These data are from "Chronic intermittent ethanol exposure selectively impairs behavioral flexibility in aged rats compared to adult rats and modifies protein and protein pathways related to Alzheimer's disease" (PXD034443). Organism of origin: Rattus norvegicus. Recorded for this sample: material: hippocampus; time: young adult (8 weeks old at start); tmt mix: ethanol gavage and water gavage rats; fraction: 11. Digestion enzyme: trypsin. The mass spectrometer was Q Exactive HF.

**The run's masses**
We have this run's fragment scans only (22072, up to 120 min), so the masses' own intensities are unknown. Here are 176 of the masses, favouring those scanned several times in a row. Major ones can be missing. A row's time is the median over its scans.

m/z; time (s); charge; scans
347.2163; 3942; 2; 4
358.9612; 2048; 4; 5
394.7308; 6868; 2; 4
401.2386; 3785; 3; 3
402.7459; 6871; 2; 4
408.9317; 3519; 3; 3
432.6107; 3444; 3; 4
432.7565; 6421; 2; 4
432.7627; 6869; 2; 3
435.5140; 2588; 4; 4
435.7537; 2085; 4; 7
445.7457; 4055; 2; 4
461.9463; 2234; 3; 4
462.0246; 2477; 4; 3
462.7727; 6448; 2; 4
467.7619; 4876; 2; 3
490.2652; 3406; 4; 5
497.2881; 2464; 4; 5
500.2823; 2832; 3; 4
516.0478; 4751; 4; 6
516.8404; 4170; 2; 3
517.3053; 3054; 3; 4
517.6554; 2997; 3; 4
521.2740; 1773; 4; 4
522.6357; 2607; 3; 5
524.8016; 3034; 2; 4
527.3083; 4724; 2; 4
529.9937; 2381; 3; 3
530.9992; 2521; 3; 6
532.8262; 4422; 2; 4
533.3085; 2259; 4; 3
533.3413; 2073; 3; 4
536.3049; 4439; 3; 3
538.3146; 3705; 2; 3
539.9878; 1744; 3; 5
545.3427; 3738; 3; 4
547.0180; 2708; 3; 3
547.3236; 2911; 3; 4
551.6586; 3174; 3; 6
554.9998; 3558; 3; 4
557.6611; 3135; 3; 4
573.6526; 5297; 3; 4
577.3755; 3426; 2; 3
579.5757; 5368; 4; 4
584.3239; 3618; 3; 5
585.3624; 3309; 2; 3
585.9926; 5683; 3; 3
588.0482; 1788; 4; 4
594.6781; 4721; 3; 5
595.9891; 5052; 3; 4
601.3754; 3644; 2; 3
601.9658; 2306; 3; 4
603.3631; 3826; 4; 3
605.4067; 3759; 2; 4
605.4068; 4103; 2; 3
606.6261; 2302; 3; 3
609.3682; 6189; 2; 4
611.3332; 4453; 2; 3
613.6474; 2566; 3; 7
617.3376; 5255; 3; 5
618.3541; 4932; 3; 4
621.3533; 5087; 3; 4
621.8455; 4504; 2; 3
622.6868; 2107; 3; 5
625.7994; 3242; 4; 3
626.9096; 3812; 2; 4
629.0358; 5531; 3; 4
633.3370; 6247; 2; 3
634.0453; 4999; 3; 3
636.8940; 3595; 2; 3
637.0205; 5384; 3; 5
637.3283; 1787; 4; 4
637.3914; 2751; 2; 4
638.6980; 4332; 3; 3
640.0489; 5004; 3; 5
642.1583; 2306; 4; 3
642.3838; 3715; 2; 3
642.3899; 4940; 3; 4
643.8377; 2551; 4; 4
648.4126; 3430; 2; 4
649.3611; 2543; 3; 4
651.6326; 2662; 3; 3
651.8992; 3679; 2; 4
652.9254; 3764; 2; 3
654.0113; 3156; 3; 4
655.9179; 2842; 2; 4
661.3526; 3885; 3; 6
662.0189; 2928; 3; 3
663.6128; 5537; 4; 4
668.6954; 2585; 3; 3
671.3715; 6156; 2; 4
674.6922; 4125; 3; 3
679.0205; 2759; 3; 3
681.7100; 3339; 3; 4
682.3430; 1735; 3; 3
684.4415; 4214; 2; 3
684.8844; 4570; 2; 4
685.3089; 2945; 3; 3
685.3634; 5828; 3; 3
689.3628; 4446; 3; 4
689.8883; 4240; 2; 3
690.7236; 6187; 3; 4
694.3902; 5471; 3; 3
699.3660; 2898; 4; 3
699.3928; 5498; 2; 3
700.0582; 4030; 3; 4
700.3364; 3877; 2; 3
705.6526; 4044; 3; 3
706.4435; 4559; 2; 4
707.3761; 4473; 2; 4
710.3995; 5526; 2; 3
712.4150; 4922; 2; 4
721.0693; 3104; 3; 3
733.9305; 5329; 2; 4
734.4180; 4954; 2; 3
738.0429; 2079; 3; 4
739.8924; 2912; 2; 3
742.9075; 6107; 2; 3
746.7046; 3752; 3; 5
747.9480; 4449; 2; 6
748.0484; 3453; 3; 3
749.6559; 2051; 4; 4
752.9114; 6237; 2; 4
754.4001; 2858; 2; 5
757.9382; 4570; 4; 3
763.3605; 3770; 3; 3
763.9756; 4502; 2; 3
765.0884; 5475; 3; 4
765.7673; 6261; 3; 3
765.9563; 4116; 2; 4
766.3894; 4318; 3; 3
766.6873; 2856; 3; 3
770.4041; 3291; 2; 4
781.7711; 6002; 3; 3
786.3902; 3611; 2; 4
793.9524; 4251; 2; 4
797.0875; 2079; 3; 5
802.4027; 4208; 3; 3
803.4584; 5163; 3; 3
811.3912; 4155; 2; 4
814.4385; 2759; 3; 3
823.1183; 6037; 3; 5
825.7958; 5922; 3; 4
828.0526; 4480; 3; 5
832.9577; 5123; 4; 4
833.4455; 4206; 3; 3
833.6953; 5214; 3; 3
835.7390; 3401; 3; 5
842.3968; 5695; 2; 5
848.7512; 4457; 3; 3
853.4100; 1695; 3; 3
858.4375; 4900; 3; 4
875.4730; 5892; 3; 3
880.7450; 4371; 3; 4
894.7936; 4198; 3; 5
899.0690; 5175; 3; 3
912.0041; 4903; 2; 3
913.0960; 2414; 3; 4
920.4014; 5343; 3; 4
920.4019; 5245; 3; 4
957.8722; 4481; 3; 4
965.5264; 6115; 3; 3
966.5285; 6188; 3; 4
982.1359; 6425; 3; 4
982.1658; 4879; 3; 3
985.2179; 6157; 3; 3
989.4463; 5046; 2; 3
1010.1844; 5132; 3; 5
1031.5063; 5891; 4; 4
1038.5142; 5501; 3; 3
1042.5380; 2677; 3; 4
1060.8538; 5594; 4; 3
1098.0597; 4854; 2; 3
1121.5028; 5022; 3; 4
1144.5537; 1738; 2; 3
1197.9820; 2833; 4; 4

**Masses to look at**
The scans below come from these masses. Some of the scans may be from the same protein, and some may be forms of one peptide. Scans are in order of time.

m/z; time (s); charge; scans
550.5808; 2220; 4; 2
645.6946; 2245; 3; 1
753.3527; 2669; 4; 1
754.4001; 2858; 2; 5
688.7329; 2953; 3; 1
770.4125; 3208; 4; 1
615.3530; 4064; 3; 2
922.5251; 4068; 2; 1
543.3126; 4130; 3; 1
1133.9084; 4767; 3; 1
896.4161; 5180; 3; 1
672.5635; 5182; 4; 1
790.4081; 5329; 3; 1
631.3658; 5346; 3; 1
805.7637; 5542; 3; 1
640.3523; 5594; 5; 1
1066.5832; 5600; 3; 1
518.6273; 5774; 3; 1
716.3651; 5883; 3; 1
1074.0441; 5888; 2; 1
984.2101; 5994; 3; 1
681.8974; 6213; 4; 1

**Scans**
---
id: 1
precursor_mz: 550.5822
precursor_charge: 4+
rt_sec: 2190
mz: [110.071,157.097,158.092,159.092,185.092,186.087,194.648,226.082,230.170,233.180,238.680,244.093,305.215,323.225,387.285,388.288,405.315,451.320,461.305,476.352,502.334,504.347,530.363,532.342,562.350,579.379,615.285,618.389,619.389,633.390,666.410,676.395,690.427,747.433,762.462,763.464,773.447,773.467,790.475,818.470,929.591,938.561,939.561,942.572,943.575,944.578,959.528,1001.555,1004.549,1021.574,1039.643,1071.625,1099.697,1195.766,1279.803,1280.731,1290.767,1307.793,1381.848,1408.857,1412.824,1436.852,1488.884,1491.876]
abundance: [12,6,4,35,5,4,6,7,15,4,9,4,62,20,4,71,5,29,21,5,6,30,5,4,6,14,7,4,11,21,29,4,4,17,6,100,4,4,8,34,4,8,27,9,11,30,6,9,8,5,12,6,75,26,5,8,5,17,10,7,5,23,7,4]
Matched peaks:
y(1)	451.320
y(2)	579.379
y(3)	666.410
y(4)	763.464
y(5)	1195.766
y(6)	1381.848
b(2)	504.347
b(3)	633.390
b(4)	747.433
b(5)	818.470
b(6)	1004.549
b(7)	1436.852
y(2)-17	562.350
a(1)	405.315
a(2)	476.352
a(5)	790.475
a(7)	1408.857
int(PS-28)	157.097
int(NA-28)	158.092
int(PS)	185.092
int(NA)	186.087
int(EN-18)	226.082
int(EN)	244.093
int(K[TMTpro]P)	530.363
int(WK[TMTpro])	619.389
int(AWK[TMTpro])	690.427
W immonium	159.092
intact tag	305.215
Interpretation: [TMTpro]-KAENAWK[TMTpro]PSQK[TMTpro], about even; K[TMTpro]AENAWK[TMTpro]PSQK[TMTpro], about even
Localization is not certain.

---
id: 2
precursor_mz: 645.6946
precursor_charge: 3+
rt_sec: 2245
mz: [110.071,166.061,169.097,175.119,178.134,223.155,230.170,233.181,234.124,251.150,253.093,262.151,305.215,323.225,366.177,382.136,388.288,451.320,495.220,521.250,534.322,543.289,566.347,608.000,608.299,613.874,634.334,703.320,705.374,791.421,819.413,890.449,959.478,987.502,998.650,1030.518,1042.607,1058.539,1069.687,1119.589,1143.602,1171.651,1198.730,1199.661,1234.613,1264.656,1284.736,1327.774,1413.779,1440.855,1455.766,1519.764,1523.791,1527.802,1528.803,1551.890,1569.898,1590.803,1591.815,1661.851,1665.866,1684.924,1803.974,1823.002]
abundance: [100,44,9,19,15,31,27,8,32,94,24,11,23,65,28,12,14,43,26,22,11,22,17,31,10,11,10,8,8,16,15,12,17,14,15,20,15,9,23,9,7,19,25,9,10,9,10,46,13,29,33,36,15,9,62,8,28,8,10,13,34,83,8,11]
Matched peaks:
y(1)	451.320
y(2)	566.347
y(3)	998.650
y(4)	1069.687
y(5)	1198.730
y(6)	1327.774
y(7)	1440.855
y(8)	1569.898
y(9)	1684.924
y(10)^3	608.000
b(2)	251.150
b(3)	366.177
b(4)	495.220
b(5)	608.299
y(8)-18	1551.890
y(10)-18	1803.974
a(2)	223.155
int(HD)	253.093
int(HDE)	382.136
H immonium	110.071
intact tag	305.215
Interpretation: LHDELEEAK[TMTpro]DK[TMTpro], almost certain

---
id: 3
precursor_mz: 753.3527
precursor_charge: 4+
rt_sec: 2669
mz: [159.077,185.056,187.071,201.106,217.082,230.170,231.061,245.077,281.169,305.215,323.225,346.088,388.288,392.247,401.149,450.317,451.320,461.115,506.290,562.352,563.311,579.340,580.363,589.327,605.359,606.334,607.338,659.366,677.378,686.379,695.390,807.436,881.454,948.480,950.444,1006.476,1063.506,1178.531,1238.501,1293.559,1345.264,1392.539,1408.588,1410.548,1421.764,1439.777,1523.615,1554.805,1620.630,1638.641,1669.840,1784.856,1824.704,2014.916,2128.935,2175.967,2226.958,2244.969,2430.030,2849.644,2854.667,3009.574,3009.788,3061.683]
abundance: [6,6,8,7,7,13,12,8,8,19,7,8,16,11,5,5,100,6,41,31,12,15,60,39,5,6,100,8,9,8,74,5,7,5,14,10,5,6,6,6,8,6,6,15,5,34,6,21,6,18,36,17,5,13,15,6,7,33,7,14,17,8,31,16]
Matched peaks:
y(1)	451.320
y(2)	580.363
y(3)	695.390
y(5)	881.454
y(14)	2175.967
b(1)	392.247
b(2)	506.290
b(3)	607.338
b(8)	1439.777
b(9)	1554.805
b(10)	1669.840
b(11)	1784.856
b(12)^2	950.444
b(13)	2014.916
b(15)	2244.969
y(2)-18	562.352
y(3)-18	677.378
b(3)-18	589.327
b(4)-18	686.379
b(8)-18	1421.764
b(15)-18	2226.958
a(3)	579.340
int(DA-28)	159.077
int(DA)	187.071
int(DE-28)	217.082
int(DD)	231.061
int(DE)	245.077
int(DDD)	346.088
int(PMGD)	401.149
int(DDDD)	461.115
int(GDK[TMTpro])	605.359
int(PMGDK[TMTpro]D)	948.480
intact tag	305.215
Interpretation: [TMTpro]-SNTPMGDK[TMTpro]DDDDDDDADEK[TMTpro], almost certain

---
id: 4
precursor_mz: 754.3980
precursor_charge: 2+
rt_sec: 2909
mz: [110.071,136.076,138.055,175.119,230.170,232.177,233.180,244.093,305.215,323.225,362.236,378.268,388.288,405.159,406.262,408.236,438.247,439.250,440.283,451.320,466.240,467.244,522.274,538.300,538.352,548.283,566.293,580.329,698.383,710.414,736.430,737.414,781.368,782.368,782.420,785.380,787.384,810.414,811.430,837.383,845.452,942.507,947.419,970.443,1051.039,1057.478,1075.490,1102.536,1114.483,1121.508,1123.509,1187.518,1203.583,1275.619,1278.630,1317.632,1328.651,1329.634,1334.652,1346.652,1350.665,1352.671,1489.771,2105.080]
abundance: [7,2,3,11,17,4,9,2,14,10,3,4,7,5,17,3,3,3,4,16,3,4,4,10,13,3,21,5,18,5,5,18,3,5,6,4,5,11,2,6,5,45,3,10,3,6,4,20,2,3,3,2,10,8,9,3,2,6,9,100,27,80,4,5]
Matched peaks:
y(1)	451.320
y(2)	538.352
y(3)	698.383
y(4)	845.452
y(5)	942.507
y(6)	1102.536
b(1)	406.262
b(2)	566.293
b(4)	810.414
b(5)	970.443
b(6)	1057.478
b(2)-18	548.283
a(1)	378.268
a(2)	538.300
a(4)	782.420
int(C[Carbamidomethyl]PF)	405.159
intact tag	305.215
Interpretation: [TMTpro]-TC[Carbamidomethyl]PFC[Carbamidomethyl]SK[TMTpro], almost certain

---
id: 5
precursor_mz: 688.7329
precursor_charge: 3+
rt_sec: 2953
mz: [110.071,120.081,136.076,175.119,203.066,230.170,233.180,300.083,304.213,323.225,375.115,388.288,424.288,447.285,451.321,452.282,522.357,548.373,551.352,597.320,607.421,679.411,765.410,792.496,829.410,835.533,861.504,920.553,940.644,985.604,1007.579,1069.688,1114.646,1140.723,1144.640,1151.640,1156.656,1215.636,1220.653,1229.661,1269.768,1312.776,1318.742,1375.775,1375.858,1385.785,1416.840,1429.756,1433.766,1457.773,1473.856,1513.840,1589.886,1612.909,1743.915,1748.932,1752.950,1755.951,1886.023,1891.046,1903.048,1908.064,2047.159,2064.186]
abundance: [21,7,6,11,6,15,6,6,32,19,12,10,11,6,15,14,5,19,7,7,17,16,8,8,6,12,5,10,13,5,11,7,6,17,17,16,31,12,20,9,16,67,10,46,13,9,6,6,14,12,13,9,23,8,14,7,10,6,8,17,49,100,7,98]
Matched peaks:
y(1)	175.119
y(2)	607.421
y(2)^2	304.213
y(4)	835.533
y(6)	1007.579
y(7)	1144.640
y(9)	1385.785
y(10)	1513.840
y(11)	1612.909
b(1)	452.282
b(2)	551.352
b(3)	679.411
b(4)	792.496
b(5)	920.553
b(8)	1229.661
b(10)	1457.773
a(1)	424.288
prec	2064.186
H immonium	110.071
F immonium	120.081
Interpretation: [TMTpro]-FVQLQHGDIDK[TMTpro]R, almost certain

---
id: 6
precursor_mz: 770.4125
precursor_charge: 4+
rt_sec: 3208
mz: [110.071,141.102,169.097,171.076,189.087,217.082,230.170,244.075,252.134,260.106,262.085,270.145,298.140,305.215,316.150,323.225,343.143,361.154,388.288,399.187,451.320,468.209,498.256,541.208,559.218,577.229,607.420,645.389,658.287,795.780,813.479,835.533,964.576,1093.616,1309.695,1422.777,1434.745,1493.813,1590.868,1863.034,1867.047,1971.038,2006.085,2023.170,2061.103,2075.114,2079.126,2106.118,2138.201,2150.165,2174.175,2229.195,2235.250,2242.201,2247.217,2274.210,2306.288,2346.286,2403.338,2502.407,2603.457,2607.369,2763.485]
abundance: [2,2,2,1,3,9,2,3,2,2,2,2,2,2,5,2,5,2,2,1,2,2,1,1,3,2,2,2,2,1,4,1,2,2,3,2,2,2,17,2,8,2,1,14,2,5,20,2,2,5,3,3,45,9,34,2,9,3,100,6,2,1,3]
Matched peaks:
y(1)	451.320
y(2)	607.420
y(4)	835.533
y(5)	964.576
y(6)	1093.616
y(8)	1309.695
y(9)	1422.777
y(10)	1493.813
y(11)	1590.868
y(12)	2023.170
y(13)	2138.201
y(14)	2235.250
y(15)	2306.288
y(16)	2403.338
y(17)	2502.407
y(18)	2603.457
y(19)	2763.485
b(2)	217.082
b(3)	316.150
b(5)	577.229
b(3)-18	298.140
b(5)-18	559.218
b(6)-18	658.287
a(2)	189.087
int(PA-28)	141.102
int(PA)	169.097
int(C[Carbamidomethyl]T-18)	244.075
int(VC[Carbamidomethyl])	260.106
int(C[Carbamidomethyl]T)	262.085
int(VC[Carbamidomethyl]T-18)	343.143
int(VC[Carbamidomethyl]T)	361.154
int(PALSE)	498.256
int(PDK[TMTpro])	645.389
int(PAPDK[TMTpro])	813.479
intact tag	305.215
Interpretation: SEVC[Carbamidomethyl]TVPAPDK[TMTpro]PALSEEEVERK[TMTpro], almost certain

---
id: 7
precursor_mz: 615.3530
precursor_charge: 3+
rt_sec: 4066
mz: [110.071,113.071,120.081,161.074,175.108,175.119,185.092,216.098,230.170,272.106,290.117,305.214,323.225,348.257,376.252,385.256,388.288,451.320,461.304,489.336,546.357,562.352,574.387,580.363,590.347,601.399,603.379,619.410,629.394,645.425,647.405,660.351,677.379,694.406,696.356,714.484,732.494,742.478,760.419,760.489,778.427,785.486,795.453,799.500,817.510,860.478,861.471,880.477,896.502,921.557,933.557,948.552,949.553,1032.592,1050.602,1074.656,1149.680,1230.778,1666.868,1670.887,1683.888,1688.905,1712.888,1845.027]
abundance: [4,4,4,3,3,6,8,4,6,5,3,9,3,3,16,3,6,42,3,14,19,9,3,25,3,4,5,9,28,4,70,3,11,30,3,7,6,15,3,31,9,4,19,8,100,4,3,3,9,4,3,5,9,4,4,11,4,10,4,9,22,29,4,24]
Matched peaks:
y(1)	451.320
y(2)	580.363
y(3)	694.406
y(4)	795.453
y(5)	896.502
b(1)	376.252
b(2)	489.336
b(3)	546.357
b(4)	647.405
b(5)	760.489
b(6)	817.510
b(7)	948.552
y(2)-18	562.352
y(3)-17	677.379
y(4)-17	778.427
b(4)-18	629.394
b(5)-18	742.478
b(6)-18	799.500
a(1)	348.257
a(4)	619.410
a(5)	732.494
int(TN)	216.098
int(GMT-18)	272.106
int(GMT)	290.117
intact tag	305.214
Interpretation: [TMTpro]-ALGTLGMTTNEK[TMTpro], almost certain

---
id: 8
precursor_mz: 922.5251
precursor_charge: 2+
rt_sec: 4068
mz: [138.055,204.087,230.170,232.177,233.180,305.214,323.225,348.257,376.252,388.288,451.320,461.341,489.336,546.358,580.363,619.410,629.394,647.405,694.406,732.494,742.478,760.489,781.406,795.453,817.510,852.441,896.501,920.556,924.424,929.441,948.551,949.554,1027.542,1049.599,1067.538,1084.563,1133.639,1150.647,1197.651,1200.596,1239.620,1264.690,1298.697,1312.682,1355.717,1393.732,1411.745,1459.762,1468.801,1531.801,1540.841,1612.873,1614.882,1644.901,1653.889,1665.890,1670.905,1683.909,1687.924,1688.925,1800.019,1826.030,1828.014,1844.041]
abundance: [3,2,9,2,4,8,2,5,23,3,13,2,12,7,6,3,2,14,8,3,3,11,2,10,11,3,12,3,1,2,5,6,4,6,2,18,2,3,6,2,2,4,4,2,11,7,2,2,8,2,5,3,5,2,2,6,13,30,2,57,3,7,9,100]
Same neutral mass as scan 7, at another charge and at about the same time. Recurring here: that scan's b(5), b(6), b(7), y(1), y(2), y(3), y(4) and y(5).
Matched peaks:
y(1)	451.320
y(2)	580.363
y(3)	694.406
y(4)	795.453
y(5)	896.501
y(6)	1027.542
y(7)	1084.563
y(8)	1197.651
y(9)	1298.697
y(10)	1355.717
y(11)	1468.801
b(1)	376.252
b(2)	489.336
b(3)	546.358
b(4)	647.405
b(5)	760.489
b(6)	817.510
b(7)	948.551
b(8)	1049.599
b(9)	1150.647
b(10)	1264.690
b(11)	1393.732
y(7)-17	1067.538
b(4)-18	629.394
b(5)-18	742.478
a(1)	348.257
a(2)	461.341
a(4)	619.410
a(5)	732.494
a(7)	920.556
prec	1844.041
intact tag	305.214
Interpretation: [TMTpro]-ALGTLGMTTNEK[TMTpro], almost certain

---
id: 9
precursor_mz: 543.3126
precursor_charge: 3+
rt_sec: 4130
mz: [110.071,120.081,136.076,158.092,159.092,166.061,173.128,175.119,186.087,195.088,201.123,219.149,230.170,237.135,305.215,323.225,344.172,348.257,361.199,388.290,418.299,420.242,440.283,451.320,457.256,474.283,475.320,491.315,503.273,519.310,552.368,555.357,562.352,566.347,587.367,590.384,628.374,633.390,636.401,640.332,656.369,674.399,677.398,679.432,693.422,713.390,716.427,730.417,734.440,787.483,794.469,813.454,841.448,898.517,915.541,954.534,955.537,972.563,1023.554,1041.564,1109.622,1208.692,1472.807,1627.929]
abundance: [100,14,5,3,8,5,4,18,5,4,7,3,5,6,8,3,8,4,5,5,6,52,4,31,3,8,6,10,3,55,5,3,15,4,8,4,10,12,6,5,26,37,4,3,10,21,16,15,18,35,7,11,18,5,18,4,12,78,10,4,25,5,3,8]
Matched peaks:
y(1)	175.119
y(2)	361.199
y(3)	474.283
y(4)	587.367
y(5)	674.399
y(6)	787.483
y(7)	915.541
y(8)	972.563
y(9)	1109.622
y(10)	1208.692
b(1)	420.242
b(2)	519.310
b(3)	656.369
b(4)	713.390
b(5)	841.448
b(6)	954.534
b(7)	1041.564
y(1)-17	158.092
y(2)-17	344.172
y(3)-17	457.256
y(7)-17	898.517
y(8)-17	955.537
b(7)-18	1023.554
a(2)	491.315
a(3)	628.374
a(5)	813.454
prec	1627.929
int(LS-28)	173.128
int(GQ)	186.087
int(HG)	195.088
int(LS)	201.123
int(VH)	237.135
H immonium	110.071
W immonium	159.092
intact tag	305.215
Interpretation: [TMTpro]-DVHGQLSILWR, almost certain

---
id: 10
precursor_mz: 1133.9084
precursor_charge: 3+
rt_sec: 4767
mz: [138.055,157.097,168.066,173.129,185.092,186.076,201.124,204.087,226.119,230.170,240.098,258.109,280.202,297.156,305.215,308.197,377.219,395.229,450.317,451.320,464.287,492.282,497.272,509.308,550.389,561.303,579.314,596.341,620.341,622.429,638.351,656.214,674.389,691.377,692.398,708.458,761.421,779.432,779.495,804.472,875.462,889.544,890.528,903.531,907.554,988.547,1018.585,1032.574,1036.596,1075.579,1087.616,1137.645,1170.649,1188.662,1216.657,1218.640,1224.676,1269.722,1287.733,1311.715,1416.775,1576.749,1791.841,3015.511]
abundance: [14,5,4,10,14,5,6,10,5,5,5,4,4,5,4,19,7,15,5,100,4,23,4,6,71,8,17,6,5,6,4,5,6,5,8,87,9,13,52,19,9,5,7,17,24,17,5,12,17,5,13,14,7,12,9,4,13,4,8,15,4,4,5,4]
Matched peaks:
y(1)	451.320
y(2)	550.389
y(4)	708.458
y(5)	779.495
y(6)	907.554
y(7)	1036.596
y(8)	1137.645
y(9)	1224.676
y(10)	1311.715
y(26)	3015.511
b(2)	201.124
b(6)	579.314
b(7)	692.398
b(8)	779.432
b(11)	1075.579
b(12)	1188.662
b(13)	1287.733
b(14)	1416.775
y(6)-18	889.544
y(6)-17	890.528
y(7)-18	1018.585
b(6)-18	561.303
b(7)-18	674.389
b(8)-18	761.421
b(12)-18	1170.649
b(13)-18	1269.722
a(2)	173.129
int(PS-28)	157.097
int(PS)	185.092
int(PQ)	226.119
int(EQ-18)	240.098
int(EQ)	258.109
int(PQA)	297.156
int(PPI)	308.197
int(SPPI)	395.229
int(PSPPI)	492.282
int(PQALV)	509.308
int(PPISPQ)	620.341
int(PQALVE)	638.351
intact tag	305.215
Interpretation: TVPSPPISPQALVEGENDEQSSTEQASAVK[TMTpro], almost certain

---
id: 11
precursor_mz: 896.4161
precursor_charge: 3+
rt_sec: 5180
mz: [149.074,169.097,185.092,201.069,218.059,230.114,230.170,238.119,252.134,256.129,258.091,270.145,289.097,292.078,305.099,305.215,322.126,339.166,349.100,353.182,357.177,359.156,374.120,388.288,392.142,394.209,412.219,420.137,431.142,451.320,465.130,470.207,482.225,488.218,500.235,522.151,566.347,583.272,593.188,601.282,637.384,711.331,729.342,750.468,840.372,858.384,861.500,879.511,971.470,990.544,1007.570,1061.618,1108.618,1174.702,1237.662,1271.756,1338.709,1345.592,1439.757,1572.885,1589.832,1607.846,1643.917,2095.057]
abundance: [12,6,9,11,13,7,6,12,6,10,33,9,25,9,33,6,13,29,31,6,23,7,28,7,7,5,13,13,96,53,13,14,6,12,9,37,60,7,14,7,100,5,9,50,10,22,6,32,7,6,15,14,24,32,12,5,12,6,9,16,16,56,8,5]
Matched peaks:
y(1)	451.320
y(2)	566.347
y(3)	637.384
y(4)	750.468
y(5)	879.511
y(6)	1007.570
y(7)	1108.618
y(8)	1237.662
y(9)	1338.709
y(10)	1439.757
y(12)	1607.846
y(17)	2095.057
b(2)	305.099
b(3)	465.130
b(4)	522.151
b(5)	593.188
y(5)-18	861.500
y(6)-17	990.544
y(12)-18	1589.832
int(AP)	169.097
int(PS)	185.092
int(C[Carbamidomethyl]G)	218.059
int(TQ)	230.114
int(APS-18)	238.119
int(PAT-18)	252.134
int(APS)	256.129
int(PAT)	270.145
int(C[Carbamidomethyl]GA)	289.097
int(MC[Carbamidomethyl])	292.078
int(MC[Carbamidomethyl]G)	349.100
int(PSAT)	357.177
int(ETQ)	359.156
int(MC[Carbamidomethyl]GA)	420.137
int(PSATM)	488.218
int(PATTE)	500.235
int(PATTET)	601.282
intact tag	305.215
Interpretation: [Acetyl]-MMC[Carbamidomethyl]GAPSATMPATTETQEIADK[TMTpro], almost certain

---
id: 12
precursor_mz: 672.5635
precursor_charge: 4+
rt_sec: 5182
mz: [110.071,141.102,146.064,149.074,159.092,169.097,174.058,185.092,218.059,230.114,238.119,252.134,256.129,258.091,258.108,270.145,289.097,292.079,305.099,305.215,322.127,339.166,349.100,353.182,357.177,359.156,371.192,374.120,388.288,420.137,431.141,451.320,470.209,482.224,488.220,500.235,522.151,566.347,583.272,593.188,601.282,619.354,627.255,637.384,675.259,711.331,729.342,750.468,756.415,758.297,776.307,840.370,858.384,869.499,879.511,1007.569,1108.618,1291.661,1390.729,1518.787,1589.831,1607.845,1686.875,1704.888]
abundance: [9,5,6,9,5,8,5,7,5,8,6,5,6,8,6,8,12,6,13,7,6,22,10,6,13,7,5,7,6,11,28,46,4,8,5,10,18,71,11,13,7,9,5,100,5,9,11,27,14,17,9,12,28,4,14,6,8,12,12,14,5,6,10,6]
Same neutral mass as scan 11, in a different charge state and at about the same time. The peaks in common include scan 11's y(1), y(2), y(3), y(4), y(5), y(6), y(7) and y(12).
Matched peaks:
y(1)	451.320
y(2)	566.347
y(3)	637.384
y(4)	750.468
y(5)	879.511
y(6)	1007.569
y(7)	1108.618
y(12)	1607.845
b(1)	174.058
b(2)	305.099
b(4)	522.151
b(5)	593.188
y(12)-18	1589.831
a(1)	146.064
int(AP-28)	141.102
int(AP)	169.097
int(PS)	185.092
int(C[Carbamidomethyl]G)	218.059
int(TQ)	230.114
int(APS-18)	238.119
int(PAT-18)	252.134
int(APS)	256.129
int(QE)	258.108
int(PAT)	270.145
int(C[Carbamidomethyl]GA)	289.097
int(MC[Carbamidomethyl])	292.079
int(MC[Carbamidomethyl]G)	349.100
int(QEI-18)	353.182
int(PSAT)	357.177
int(ETQ)	359.156
int(QEI)	371.192
int(MC[Carbamidomethyl]GA)	420.137
int(PSATM)	488.220
int(PATTE)	500.235
int(PATTET)	601.282
intact tag	305.215
Interpretation: [Acetyl]-MMC[Carbamidomethyl]GAPSATMPATTETQEIADK[TMTpro], almost certain
Probably co-isolated: [TMTpro]-LREDEGTWVQVSLLHFVPTR, 4+, precursor 672.37. Ions: y(5) 619.354, y(6) 756.415, y(7) 869.499, b(8) 1291.661, b(9) 1390.729, b(10) 1518.787, b(12) 1704.888

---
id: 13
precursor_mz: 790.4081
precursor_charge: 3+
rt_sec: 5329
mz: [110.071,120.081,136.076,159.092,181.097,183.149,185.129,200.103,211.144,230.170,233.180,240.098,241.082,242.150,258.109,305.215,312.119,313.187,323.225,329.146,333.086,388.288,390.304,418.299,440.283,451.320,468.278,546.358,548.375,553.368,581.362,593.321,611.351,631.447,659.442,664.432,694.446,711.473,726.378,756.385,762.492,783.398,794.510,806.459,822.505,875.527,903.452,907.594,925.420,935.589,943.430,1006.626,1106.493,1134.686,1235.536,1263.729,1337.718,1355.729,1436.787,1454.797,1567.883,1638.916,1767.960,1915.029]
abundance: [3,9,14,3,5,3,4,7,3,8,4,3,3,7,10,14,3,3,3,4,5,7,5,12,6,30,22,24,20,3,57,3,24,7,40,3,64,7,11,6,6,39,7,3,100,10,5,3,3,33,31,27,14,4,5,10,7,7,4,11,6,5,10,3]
Matched peaks:
y(1)	451.320
y(2)	611.351
y(3)	726.378
y(4)	783.398
y(5)	943.430
y(6)	1106.493
y(7)	1235.536
b(1)	468.278
b(2)	581.362
b(3)	694.446
b(4)	822.505
b(5)	935.589
b(6)	1006.626
b(7)	1134.686
b(8)	1263.729
y(5)-18	925.420
a(1)	440.283
a(2)	553.368
a(4)	794.510
a(5)	907.594
int(LA)	185.129
int(AQ)	200.103
int(QE-18)	240.098
int(LQ)	242.150
int(QE)	258.109
int(QLA)	313.187
int(AQE)	329.146
int(C[Carbamidomethyl]GD)	333.086
Y immonium	136.076
intact tag	305.215
Interpretation: [TMTpro]-YILQLAQEYC[Carbamidomethyl]GDC[Carbamidomethyl]K[TMTpro], almost certain

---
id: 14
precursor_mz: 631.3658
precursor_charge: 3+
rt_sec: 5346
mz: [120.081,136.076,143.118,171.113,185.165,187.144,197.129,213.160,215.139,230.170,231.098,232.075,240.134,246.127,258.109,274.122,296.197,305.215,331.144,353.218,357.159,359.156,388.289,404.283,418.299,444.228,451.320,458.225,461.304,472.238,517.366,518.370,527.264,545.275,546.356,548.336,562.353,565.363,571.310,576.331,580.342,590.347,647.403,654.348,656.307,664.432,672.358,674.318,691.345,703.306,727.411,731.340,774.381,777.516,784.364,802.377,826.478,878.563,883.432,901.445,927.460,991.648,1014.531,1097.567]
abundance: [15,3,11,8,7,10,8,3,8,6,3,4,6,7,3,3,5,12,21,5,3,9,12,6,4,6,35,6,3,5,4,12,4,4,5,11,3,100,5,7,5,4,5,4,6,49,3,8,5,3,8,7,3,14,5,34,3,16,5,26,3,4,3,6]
Matched peaks:
y(1)	451.320
y(2)	565.363
y(3)	664.432
y(4)	777.516
y(5)	878.563
y(6)	991.648
b(2)	171.113
b(3)	331.144
b(4)	444.228
b(5)	545.275
b(6)	674.318
b(7)	802.377
b(8)	901.445
b(9)	1014.531
y(2)-17	548.336
y(3)-17	647.403
b(5)-18	527.264
b(6)-18	656.307
b(7)-18	784.364
b(8)-18	883.432
b(10)-18	1097.567
a(2)	143.118
a(7)	774.381
int(VL-28)	185.165
int(IT-28)	187.144
int(IT-18)	197.129
int(VL)	213.160
int(IT)	215.139
int(TE)	231.098
int(AC[Carbamidomethyl])	232.075
int(C[Carbamidomethyl]I-28)	246.127
int(EQ)	258.109
int(C[Carbamidomethyl]I)	274.122
int(TEQ)	359.156
int(TEQV)	458.225
int(ITEQ)	472.238
intact tag	305.215
Interpretation: VAC[Carbamidomethyl]ITEQVLTLVNK[TMTpro], almost certain

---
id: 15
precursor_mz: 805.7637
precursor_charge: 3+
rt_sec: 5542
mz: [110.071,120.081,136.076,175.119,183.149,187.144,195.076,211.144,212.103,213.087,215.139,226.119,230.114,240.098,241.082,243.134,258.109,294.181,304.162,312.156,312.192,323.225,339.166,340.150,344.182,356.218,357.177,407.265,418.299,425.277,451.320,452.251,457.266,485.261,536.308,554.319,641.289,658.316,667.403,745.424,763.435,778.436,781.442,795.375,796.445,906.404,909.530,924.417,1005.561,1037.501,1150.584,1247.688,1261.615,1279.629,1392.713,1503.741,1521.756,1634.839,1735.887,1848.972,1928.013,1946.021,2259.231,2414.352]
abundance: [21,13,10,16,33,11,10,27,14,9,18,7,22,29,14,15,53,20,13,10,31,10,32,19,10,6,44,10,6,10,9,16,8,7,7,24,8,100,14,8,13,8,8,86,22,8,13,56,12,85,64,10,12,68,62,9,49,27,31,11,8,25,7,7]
Matched peaks:
y(1)	175.119
y(2)	304.162
y(5)	658.316
y(6)	795.375
y(7)	924.417
y(8)	1037.501
y(9)	1150.584
y(10)	1279.629
y(11)	1392.713
y(12)	1521.756
y(13)	1634.839
y(14)	1735.887
y(15)	1848.972
y(16)	1946.021
b(2)	258.109
b(3)	357.177
b(7)	781.442
y(5)-17	641.289
y(7)-18	906.404
y(10)-18	1261.615
y(12)-18	1503.741
y(16)-18	1928.013
b(2)-18	240.098
b(2)-17	241.082
b(3)-18	339.166
b(3)-17	340.150
b(4)-18	452.251
b(7)-18	763.435
b(9)-18	1005.561
b(11)-18	1247.688
a(2)	230.114
int(LP-28)	183.149
int(LT-28)	187.144
int(LP)	211.144
int(LT)	215.139
int(PQ)	226.119
int(LE)	243.134
int(PLT-18)	294.181
int(PLT)	312.192
int(TLE)	344.182
int(LEL)	356.218
int(LPLT)	425.277
int(LTLE)	457.266
int(LELE)	485.261
int(PLTLE)	554.319
int(PLTLEL)	667.403
H immonium	110.071
Interpretation: QEVLPLTLELEILEHPQEER, almost certain

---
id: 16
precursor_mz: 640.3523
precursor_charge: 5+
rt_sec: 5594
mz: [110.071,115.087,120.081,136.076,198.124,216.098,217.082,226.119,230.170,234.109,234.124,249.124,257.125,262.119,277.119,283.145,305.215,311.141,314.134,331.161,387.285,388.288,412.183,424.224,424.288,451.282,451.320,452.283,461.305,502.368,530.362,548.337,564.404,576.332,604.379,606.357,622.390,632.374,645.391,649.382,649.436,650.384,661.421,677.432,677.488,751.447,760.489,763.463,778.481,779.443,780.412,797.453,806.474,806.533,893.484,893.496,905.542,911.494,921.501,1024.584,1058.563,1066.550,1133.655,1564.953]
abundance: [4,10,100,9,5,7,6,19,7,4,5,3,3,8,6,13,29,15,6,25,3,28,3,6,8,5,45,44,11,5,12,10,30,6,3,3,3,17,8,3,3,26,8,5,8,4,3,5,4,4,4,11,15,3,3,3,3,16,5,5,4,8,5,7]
Matched peaks:
y(2)	234.109
y(3)	331.161
y(4)	763.463
b(1)	452.283
b(3)	650.384
b(4)	797.453
b(5)	911.494
b(6)	1058.563
y(2)-18	216.098
y(2)-17	217.082
y(3)-17	314.134
b(3)-18	632.374
b(4)-18	779.443
b(5)-18	893.484
a(1)	424.288
a(3)	622.390
int(PQ-28)	198.124
int(PQ)	226.119
int(FN-28)	234.124
int(TF)	249.124
int(FN)	262.119
int(FE)	277.119
int(PK[TMTpro]-28)	502.368
int(PK[TMTpro])	530.362
int(DK[TMTpro])	548.337
int(DPK[TMTpro])	645.391
int(LDK[TMTpro])	661.421
int(PK[TMTpro]F)	677.432
int(VLDK[TMTpro])	760.489
int(PK[TMTpro]FE)	806.474
int(PK[TMTpro]FEV)	905.542
F immonium	120.081
intact tag	305.215
Interpretation: [TMTpro]-FPTFNFEDPK[TMTpro]FEVLDK[TMTpro]PQS, highly likely

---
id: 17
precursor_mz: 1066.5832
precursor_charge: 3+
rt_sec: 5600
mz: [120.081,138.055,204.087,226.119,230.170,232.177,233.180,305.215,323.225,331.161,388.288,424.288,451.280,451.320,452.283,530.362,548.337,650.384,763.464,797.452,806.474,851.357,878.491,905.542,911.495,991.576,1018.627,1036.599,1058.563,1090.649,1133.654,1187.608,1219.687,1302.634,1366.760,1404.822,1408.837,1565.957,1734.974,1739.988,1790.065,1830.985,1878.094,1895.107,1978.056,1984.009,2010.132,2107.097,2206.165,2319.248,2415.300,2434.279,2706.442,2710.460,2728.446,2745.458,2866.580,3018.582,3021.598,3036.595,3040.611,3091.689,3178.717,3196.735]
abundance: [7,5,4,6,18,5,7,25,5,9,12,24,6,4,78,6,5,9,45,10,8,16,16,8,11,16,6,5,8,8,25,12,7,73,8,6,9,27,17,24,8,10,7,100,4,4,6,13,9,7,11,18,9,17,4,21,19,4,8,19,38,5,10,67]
Same neutral mass as scan 16, at another charge and at about the same time. Recurring here: scan 16's b(1), b(3), b(4), b(5), b(6), y(3) and y(4).
Matched peaks:
y(3)	331.161
y(4)	763.464
y(5)	878.491
y(6)	991.576
y(7)	1090.649
y(8)	1219.687
y(9)	1366.760
b(1)	452.283
b(3)	650.384
b(4)	797.452
b(5)	911.495
b(6)	1058.563
b(7)	1187.608
b(8)	1302.634
y(11)-18	1878.094
y(18)-18	2728.446
a(1)	424.288
int(PK[TMTpro]FE)	806.474
int(PK[TMTpro]FEV)	905.542
int(PK[TMTpro]FEVL)	1018.627
F immonium	120.081
intact tag	305.215
Interpretation: [TMTpro]-FPTFNFEDPK[TMTpro]FEVLDK[TMTpro]PQS, almost certain

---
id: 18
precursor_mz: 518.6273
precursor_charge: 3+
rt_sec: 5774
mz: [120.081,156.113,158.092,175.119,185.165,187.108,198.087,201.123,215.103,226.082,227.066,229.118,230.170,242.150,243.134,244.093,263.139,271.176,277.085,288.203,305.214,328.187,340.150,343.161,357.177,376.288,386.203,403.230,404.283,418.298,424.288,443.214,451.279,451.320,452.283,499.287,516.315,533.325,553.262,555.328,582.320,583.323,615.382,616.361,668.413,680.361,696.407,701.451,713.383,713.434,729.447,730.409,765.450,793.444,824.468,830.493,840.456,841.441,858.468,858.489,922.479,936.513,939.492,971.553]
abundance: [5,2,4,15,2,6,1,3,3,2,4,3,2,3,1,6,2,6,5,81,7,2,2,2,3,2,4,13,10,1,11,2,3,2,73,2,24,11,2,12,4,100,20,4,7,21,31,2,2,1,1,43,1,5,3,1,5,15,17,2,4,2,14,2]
Matched peaks:
y(1)	175.119
y(2)	288.203
y(3)	403.230
y(4)	516.315
y(5)	615.382
y(6)	730.409
y(7)	858.468
y(8)	971.553
b(1)	452.283
b(2)	583.323
b(3)	696.407
b(4)	824.468
b(5)	939.492
y(1)-17	158.092
y(2)-17	271.176
y(3)-17	386.203
y(4)-17	499.287
y(6)-17	713.383
y(7)-18	840.456
y(7)-17	841.441
a(1)	424.288
a(2)	555.328
a(3)	668.413
int(DV-28)	187.108
int(ID-28)	201.123
int(DV)	215.103
int(ID)	229.118
int(LQ)	242.150
int(QD)	244.093
int(DVI)	328.187
int(QDV)	343.161
int(LQD)	357.177
int(DVID)	443.214
F immonium	120.081
intact tag	305.214
Interpretation: [TMTpro]-FMLQDVIDLR, about even; [TMTpro]-FMLQDVLDLR, about even
Mass alone cannot separate the I and L versions.

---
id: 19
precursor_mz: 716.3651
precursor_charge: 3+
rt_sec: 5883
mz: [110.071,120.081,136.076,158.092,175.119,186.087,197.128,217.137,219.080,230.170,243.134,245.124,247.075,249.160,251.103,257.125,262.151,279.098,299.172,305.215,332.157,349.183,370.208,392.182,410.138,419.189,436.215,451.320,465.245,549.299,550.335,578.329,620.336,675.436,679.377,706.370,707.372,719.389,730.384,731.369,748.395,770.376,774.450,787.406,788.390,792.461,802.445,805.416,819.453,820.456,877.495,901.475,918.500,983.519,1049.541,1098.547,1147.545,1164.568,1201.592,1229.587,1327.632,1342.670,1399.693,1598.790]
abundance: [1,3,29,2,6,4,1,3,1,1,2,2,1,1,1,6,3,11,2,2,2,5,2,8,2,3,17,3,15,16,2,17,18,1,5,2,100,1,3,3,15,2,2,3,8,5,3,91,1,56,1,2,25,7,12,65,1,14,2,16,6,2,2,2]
Matched peaks:
y(1)	175.119
y(2)	262.151
y(3)	349.183
y(4)	436.215
y(5)	549.299
y(6)	620.336
y(7)	748.395
y(8)	805.416
y(9)	918.500
y(10)	1049.541
y(11)	1164.568
y(12)	1327.632
b(1)	465.245
b(2)	578.329
b(3)	707.372
b(4)	820.456
b(5)	983.519
b(6)	1098.547
b(7)	1229.587
b(8)	1342.670
b(9)	1399.693
b(11)	1598.790
y(1)-17	158.092
y(2)-17	245.124
y(3)-17	332.157
y(4)-17	419.189
y(7)-18	730.384
y(7)-17	731.369
y(8)-18	787.406
y(8)-17	788.390
y(9)-17	901.475
y(11)-17	1147.545
b(4)-18	802.445
a(2)	550.335
a(3)	679.377
a(4)	792.461
a(7)	1201.592
int(GQ)	186.087
int(DM-28)	219.080
int(LE)	243.134
int(DM)	247.075
int(YD-28)	251.103
int(GQA)	257.125
int(YD)	279.098
int(IGQ)	299.172
int(IGQA)	370.208
int(IYD)	392.182
int(YDM)	410.138
Y immonium	136.076
intact tag	305.215
Interpretation: [TMTpro]-C[Carbamidomethyl]LEIYDMIGQAISSSR, almost certain

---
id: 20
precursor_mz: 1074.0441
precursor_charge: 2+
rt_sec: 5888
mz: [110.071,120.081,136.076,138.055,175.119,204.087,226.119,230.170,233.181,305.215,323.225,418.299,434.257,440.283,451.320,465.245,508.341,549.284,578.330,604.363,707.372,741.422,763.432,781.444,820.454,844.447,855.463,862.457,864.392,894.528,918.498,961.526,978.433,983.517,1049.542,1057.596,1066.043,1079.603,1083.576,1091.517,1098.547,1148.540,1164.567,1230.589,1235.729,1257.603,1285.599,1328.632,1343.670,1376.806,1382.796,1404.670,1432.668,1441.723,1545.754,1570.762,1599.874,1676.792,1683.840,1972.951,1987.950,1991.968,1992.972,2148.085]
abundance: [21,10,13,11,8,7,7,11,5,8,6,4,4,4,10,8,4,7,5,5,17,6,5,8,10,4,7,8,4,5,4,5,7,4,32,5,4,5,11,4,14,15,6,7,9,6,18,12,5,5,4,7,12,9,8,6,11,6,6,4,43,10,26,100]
Same neutral mass as scan 19, in a different charge state and at about the same time. The peaks in common include that scan's b(3), b(4), b(5), b(6), y(1), y(9), y(10) and y(11).
Matched peaks:
y(1)	175.119
y(9)	918.498
y(10)	1049.542
y(11)	1164.567
b(1)	465.245
b(2)	578.330
b(3)	707.372
b(4)	820.454
b(5)	983.517
b(6)	1098.547
b(15)	1972.951
Y immonium	136.076
intact tag	305.215
Interpretation: [TMTpro]-C[Carbamidomethyl]LEIYDMIGQAISSSR, almost certain

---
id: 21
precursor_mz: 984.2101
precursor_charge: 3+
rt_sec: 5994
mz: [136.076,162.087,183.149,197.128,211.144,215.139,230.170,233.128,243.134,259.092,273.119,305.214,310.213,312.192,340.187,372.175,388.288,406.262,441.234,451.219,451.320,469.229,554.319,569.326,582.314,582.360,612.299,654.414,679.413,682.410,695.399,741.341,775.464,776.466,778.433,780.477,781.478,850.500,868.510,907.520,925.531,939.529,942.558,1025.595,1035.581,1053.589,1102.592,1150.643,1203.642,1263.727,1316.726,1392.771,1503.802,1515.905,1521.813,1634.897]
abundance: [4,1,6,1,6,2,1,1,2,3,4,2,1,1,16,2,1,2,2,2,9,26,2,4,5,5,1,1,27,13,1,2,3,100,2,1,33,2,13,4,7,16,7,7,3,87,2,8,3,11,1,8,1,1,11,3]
Matched peaks:
y(1)	451.320
y(2)	582.360
y(3)	679.413
y(4)	776.466
y(5)	939.529
y(6)	1102.592
y(7)	1203.642
y(8)	1316.726
b(1)	406.262
b(2)	569.326
b(3)	682.410
b(4)	781.478
b(5)	868.510
b(6)	925.531
b(7)	1053.589
b(8)	1150.643
b(9)	1263.727
b(10)	1392.771
b(11)	1521.813
b(12)	1634.897
b(5)-18	850.500
b(6)-18	907.520
b(7)-18	1035.581
b(11)-18	1503.802
a(3)	654.414
a(7)	1025.595
int(PL-28)	183.149
int(IT-18)	197.128
int(PL)	211.144
int(IT)	215.139
int(LE)	243.134
int(EE)	259.092
int(SGQ)	273.119
int(PLE)	340.187
int(LEE)	372.175
int(PLEE)	469.229
int(PLEEI)	582.314
int(PLEEII)	695.399
Y immonium	136.076
intact tag	305.214
Interpretation: [TMTpro]-TYLVSGQPLEEIITYYPPMK[TMTpro], almost certain

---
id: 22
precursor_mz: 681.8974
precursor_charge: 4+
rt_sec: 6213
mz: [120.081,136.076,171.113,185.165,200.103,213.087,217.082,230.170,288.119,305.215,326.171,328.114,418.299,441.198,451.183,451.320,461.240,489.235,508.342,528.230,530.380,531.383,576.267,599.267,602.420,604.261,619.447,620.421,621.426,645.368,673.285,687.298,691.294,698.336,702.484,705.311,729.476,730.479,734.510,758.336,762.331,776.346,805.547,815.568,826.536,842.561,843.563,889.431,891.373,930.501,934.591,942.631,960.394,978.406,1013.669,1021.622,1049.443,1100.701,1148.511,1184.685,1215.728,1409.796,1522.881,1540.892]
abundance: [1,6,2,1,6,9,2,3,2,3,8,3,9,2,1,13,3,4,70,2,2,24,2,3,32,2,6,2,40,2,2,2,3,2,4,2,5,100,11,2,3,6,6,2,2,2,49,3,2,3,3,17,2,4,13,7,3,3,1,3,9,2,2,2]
Matched peaks:
y(1)	451.320
y(2)	508.342
y(3)	621.426
y(4)	734.510
y(5)	805.547
y(6)	934.591
y(7)	1021.622
y(8)	1184.685
b(1)	418.299
b(2)	531.383
b(3)	602.420
b(4)	730.479
b(5)	843.563
b(6)	942.631
b(7)	1013.669
b(8)	1100.701
b(9)	1215.728
b(12)	1540.892
b(5)-17	826.536
b(11)-18	1409.796
b(12)-18	1522.881
a(4)	702.484
a(5)	815.568
int(VA)	171.113
int(AQ)	200.103
int(DP)	213.087
int(SE)	217.082
int(SEA)	288.119
int(PDL)	326.171
int(DPD)	328.114
int(DPDL)	441.198
int(YSEA)	451.183
int(PDLY)	489.235
int(PDLYS)	576.267
int(PDLYSE)	705.311
Y immonium	136.076
intact tag	305.215
Interpretation: [TMTpro]-LIAQIVASDPDLYSEAILGK[TMTpro], almost certain

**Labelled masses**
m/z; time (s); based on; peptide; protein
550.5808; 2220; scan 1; [TMTpro]-KAENAWK[TMTpro]PSQK[TMTpro] (site uncertain); Eif4g3
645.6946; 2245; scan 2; LHDELEEAK[TMTpro]DK[TMTpro]; Eif4g3
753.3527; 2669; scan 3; [TMTpro]-SNTPMGDK[TMTpro]DDDDDDDADEK[TMTpro]; Ubr4
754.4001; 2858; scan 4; [TMTpro]-TC[Carbamidomethyl]PFC[Carbamidomethyl]SK[TMTpro]; Ptges2
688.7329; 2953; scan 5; [TMTpro]-FVQLQHGDIDK[TMTpro]R; Cpeb2
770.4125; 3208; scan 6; SEVC[Carbamidomethyl]TVPAPDK[TMTpro]PALSEEEVERK[TMTpro]; Eif4g3
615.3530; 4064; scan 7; [TMTpro]-ALGTLGMTTNEK[TMTpro]; Ubr4
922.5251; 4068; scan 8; [TMTpro]-ALGTLGMTTNEK[TMTpro]; Ubr4
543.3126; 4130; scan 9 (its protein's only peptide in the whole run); [TMTpro]-DVHGQLSILWR; Elp6 (rests on one peptide)
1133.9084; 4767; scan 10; TVPSPPISPQALVEGENDEQSSTEQASAVK[TMTpro]; Ubr4
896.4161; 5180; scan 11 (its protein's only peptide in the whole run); [Acetyl]-MMC[Carbamidomethyl]GAPSATMPATTETQEIADK[TMTpro]; Cstb (rests on one peptide)
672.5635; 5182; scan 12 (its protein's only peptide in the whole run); [Acetyl]-MMC[Carbamidomethyl]GAPSATMPATTETQEIADK[TMTpro]; Cstb (rests on one peptide)
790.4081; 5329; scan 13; [TMTpro]-YILQLAQEYC[Carbamidomethyl]GDC[Carbamidomethyl]K[TMTpro]; Ubr4
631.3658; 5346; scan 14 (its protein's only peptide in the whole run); VAC[Carbamidomethyl]ITEQVLTLVNK[TMTpro]; Rpn1 (rests on one peptide)
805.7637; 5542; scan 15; QEVLPLTLELEILEHPQEER; Eif4g3
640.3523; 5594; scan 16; [TMTpro]-FPTFNFEDPK[TMTpro]FEVLDK[TMTpro]PQS; Atp5pf
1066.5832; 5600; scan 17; [TMTpro]-FPTFNFEDPK[TMTpro]FEVLDK[TMTpro]PQS; Atp5pf
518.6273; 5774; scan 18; [TMTpro]-FMLQDVIDLR (I or L uncertain); Eif4g3
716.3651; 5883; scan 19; [TMTpro]-C[Carbamidomethyl]LEIYDMIGQAISSSR; Ubr4
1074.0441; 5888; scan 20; [TMTpro]-C[Carbamidomethyl]LEIYDMIGQAISSSR; Ubr4
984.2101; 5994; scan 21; [TMTpro]-TYLVSGQPLEEIITYYPPMK[TMTpro]; Ptges2
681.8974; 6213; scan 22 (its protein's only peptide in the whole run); [TMTpro]-LIAQIVASDPDLYSEAILGK[TMTpro]; Yod1 (rests on one peptide)

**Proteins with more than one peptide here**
- Scans 1, 2, 6, 15 and 18: 5 peptides of Eukaryotic translation initiation factor 4 gamma, 3 (Eif4g3, A0A8I6A378). These scans cover residues 565-584, 913-923, 1059-1069, 1156-1165 and 1388-1409 of its 1769 residues.
- Scans 3, 7, 8, 10, 13, 19 and 20: 5 peptides of E3 ubiquitin-protein ligase UBR4 (Ubr4, Q2TL32). These scans cover residues 205-234, 381-396, 2722-2740, 3806-3819 and 4814-4825 of its 5194 residues.
- Scans 4 and 21: 2 peptides of Prostaglandin E synthase 2 (Ptges2, D4AE56). These scans cover residues 108-114 and 173-192 of its 392 residues.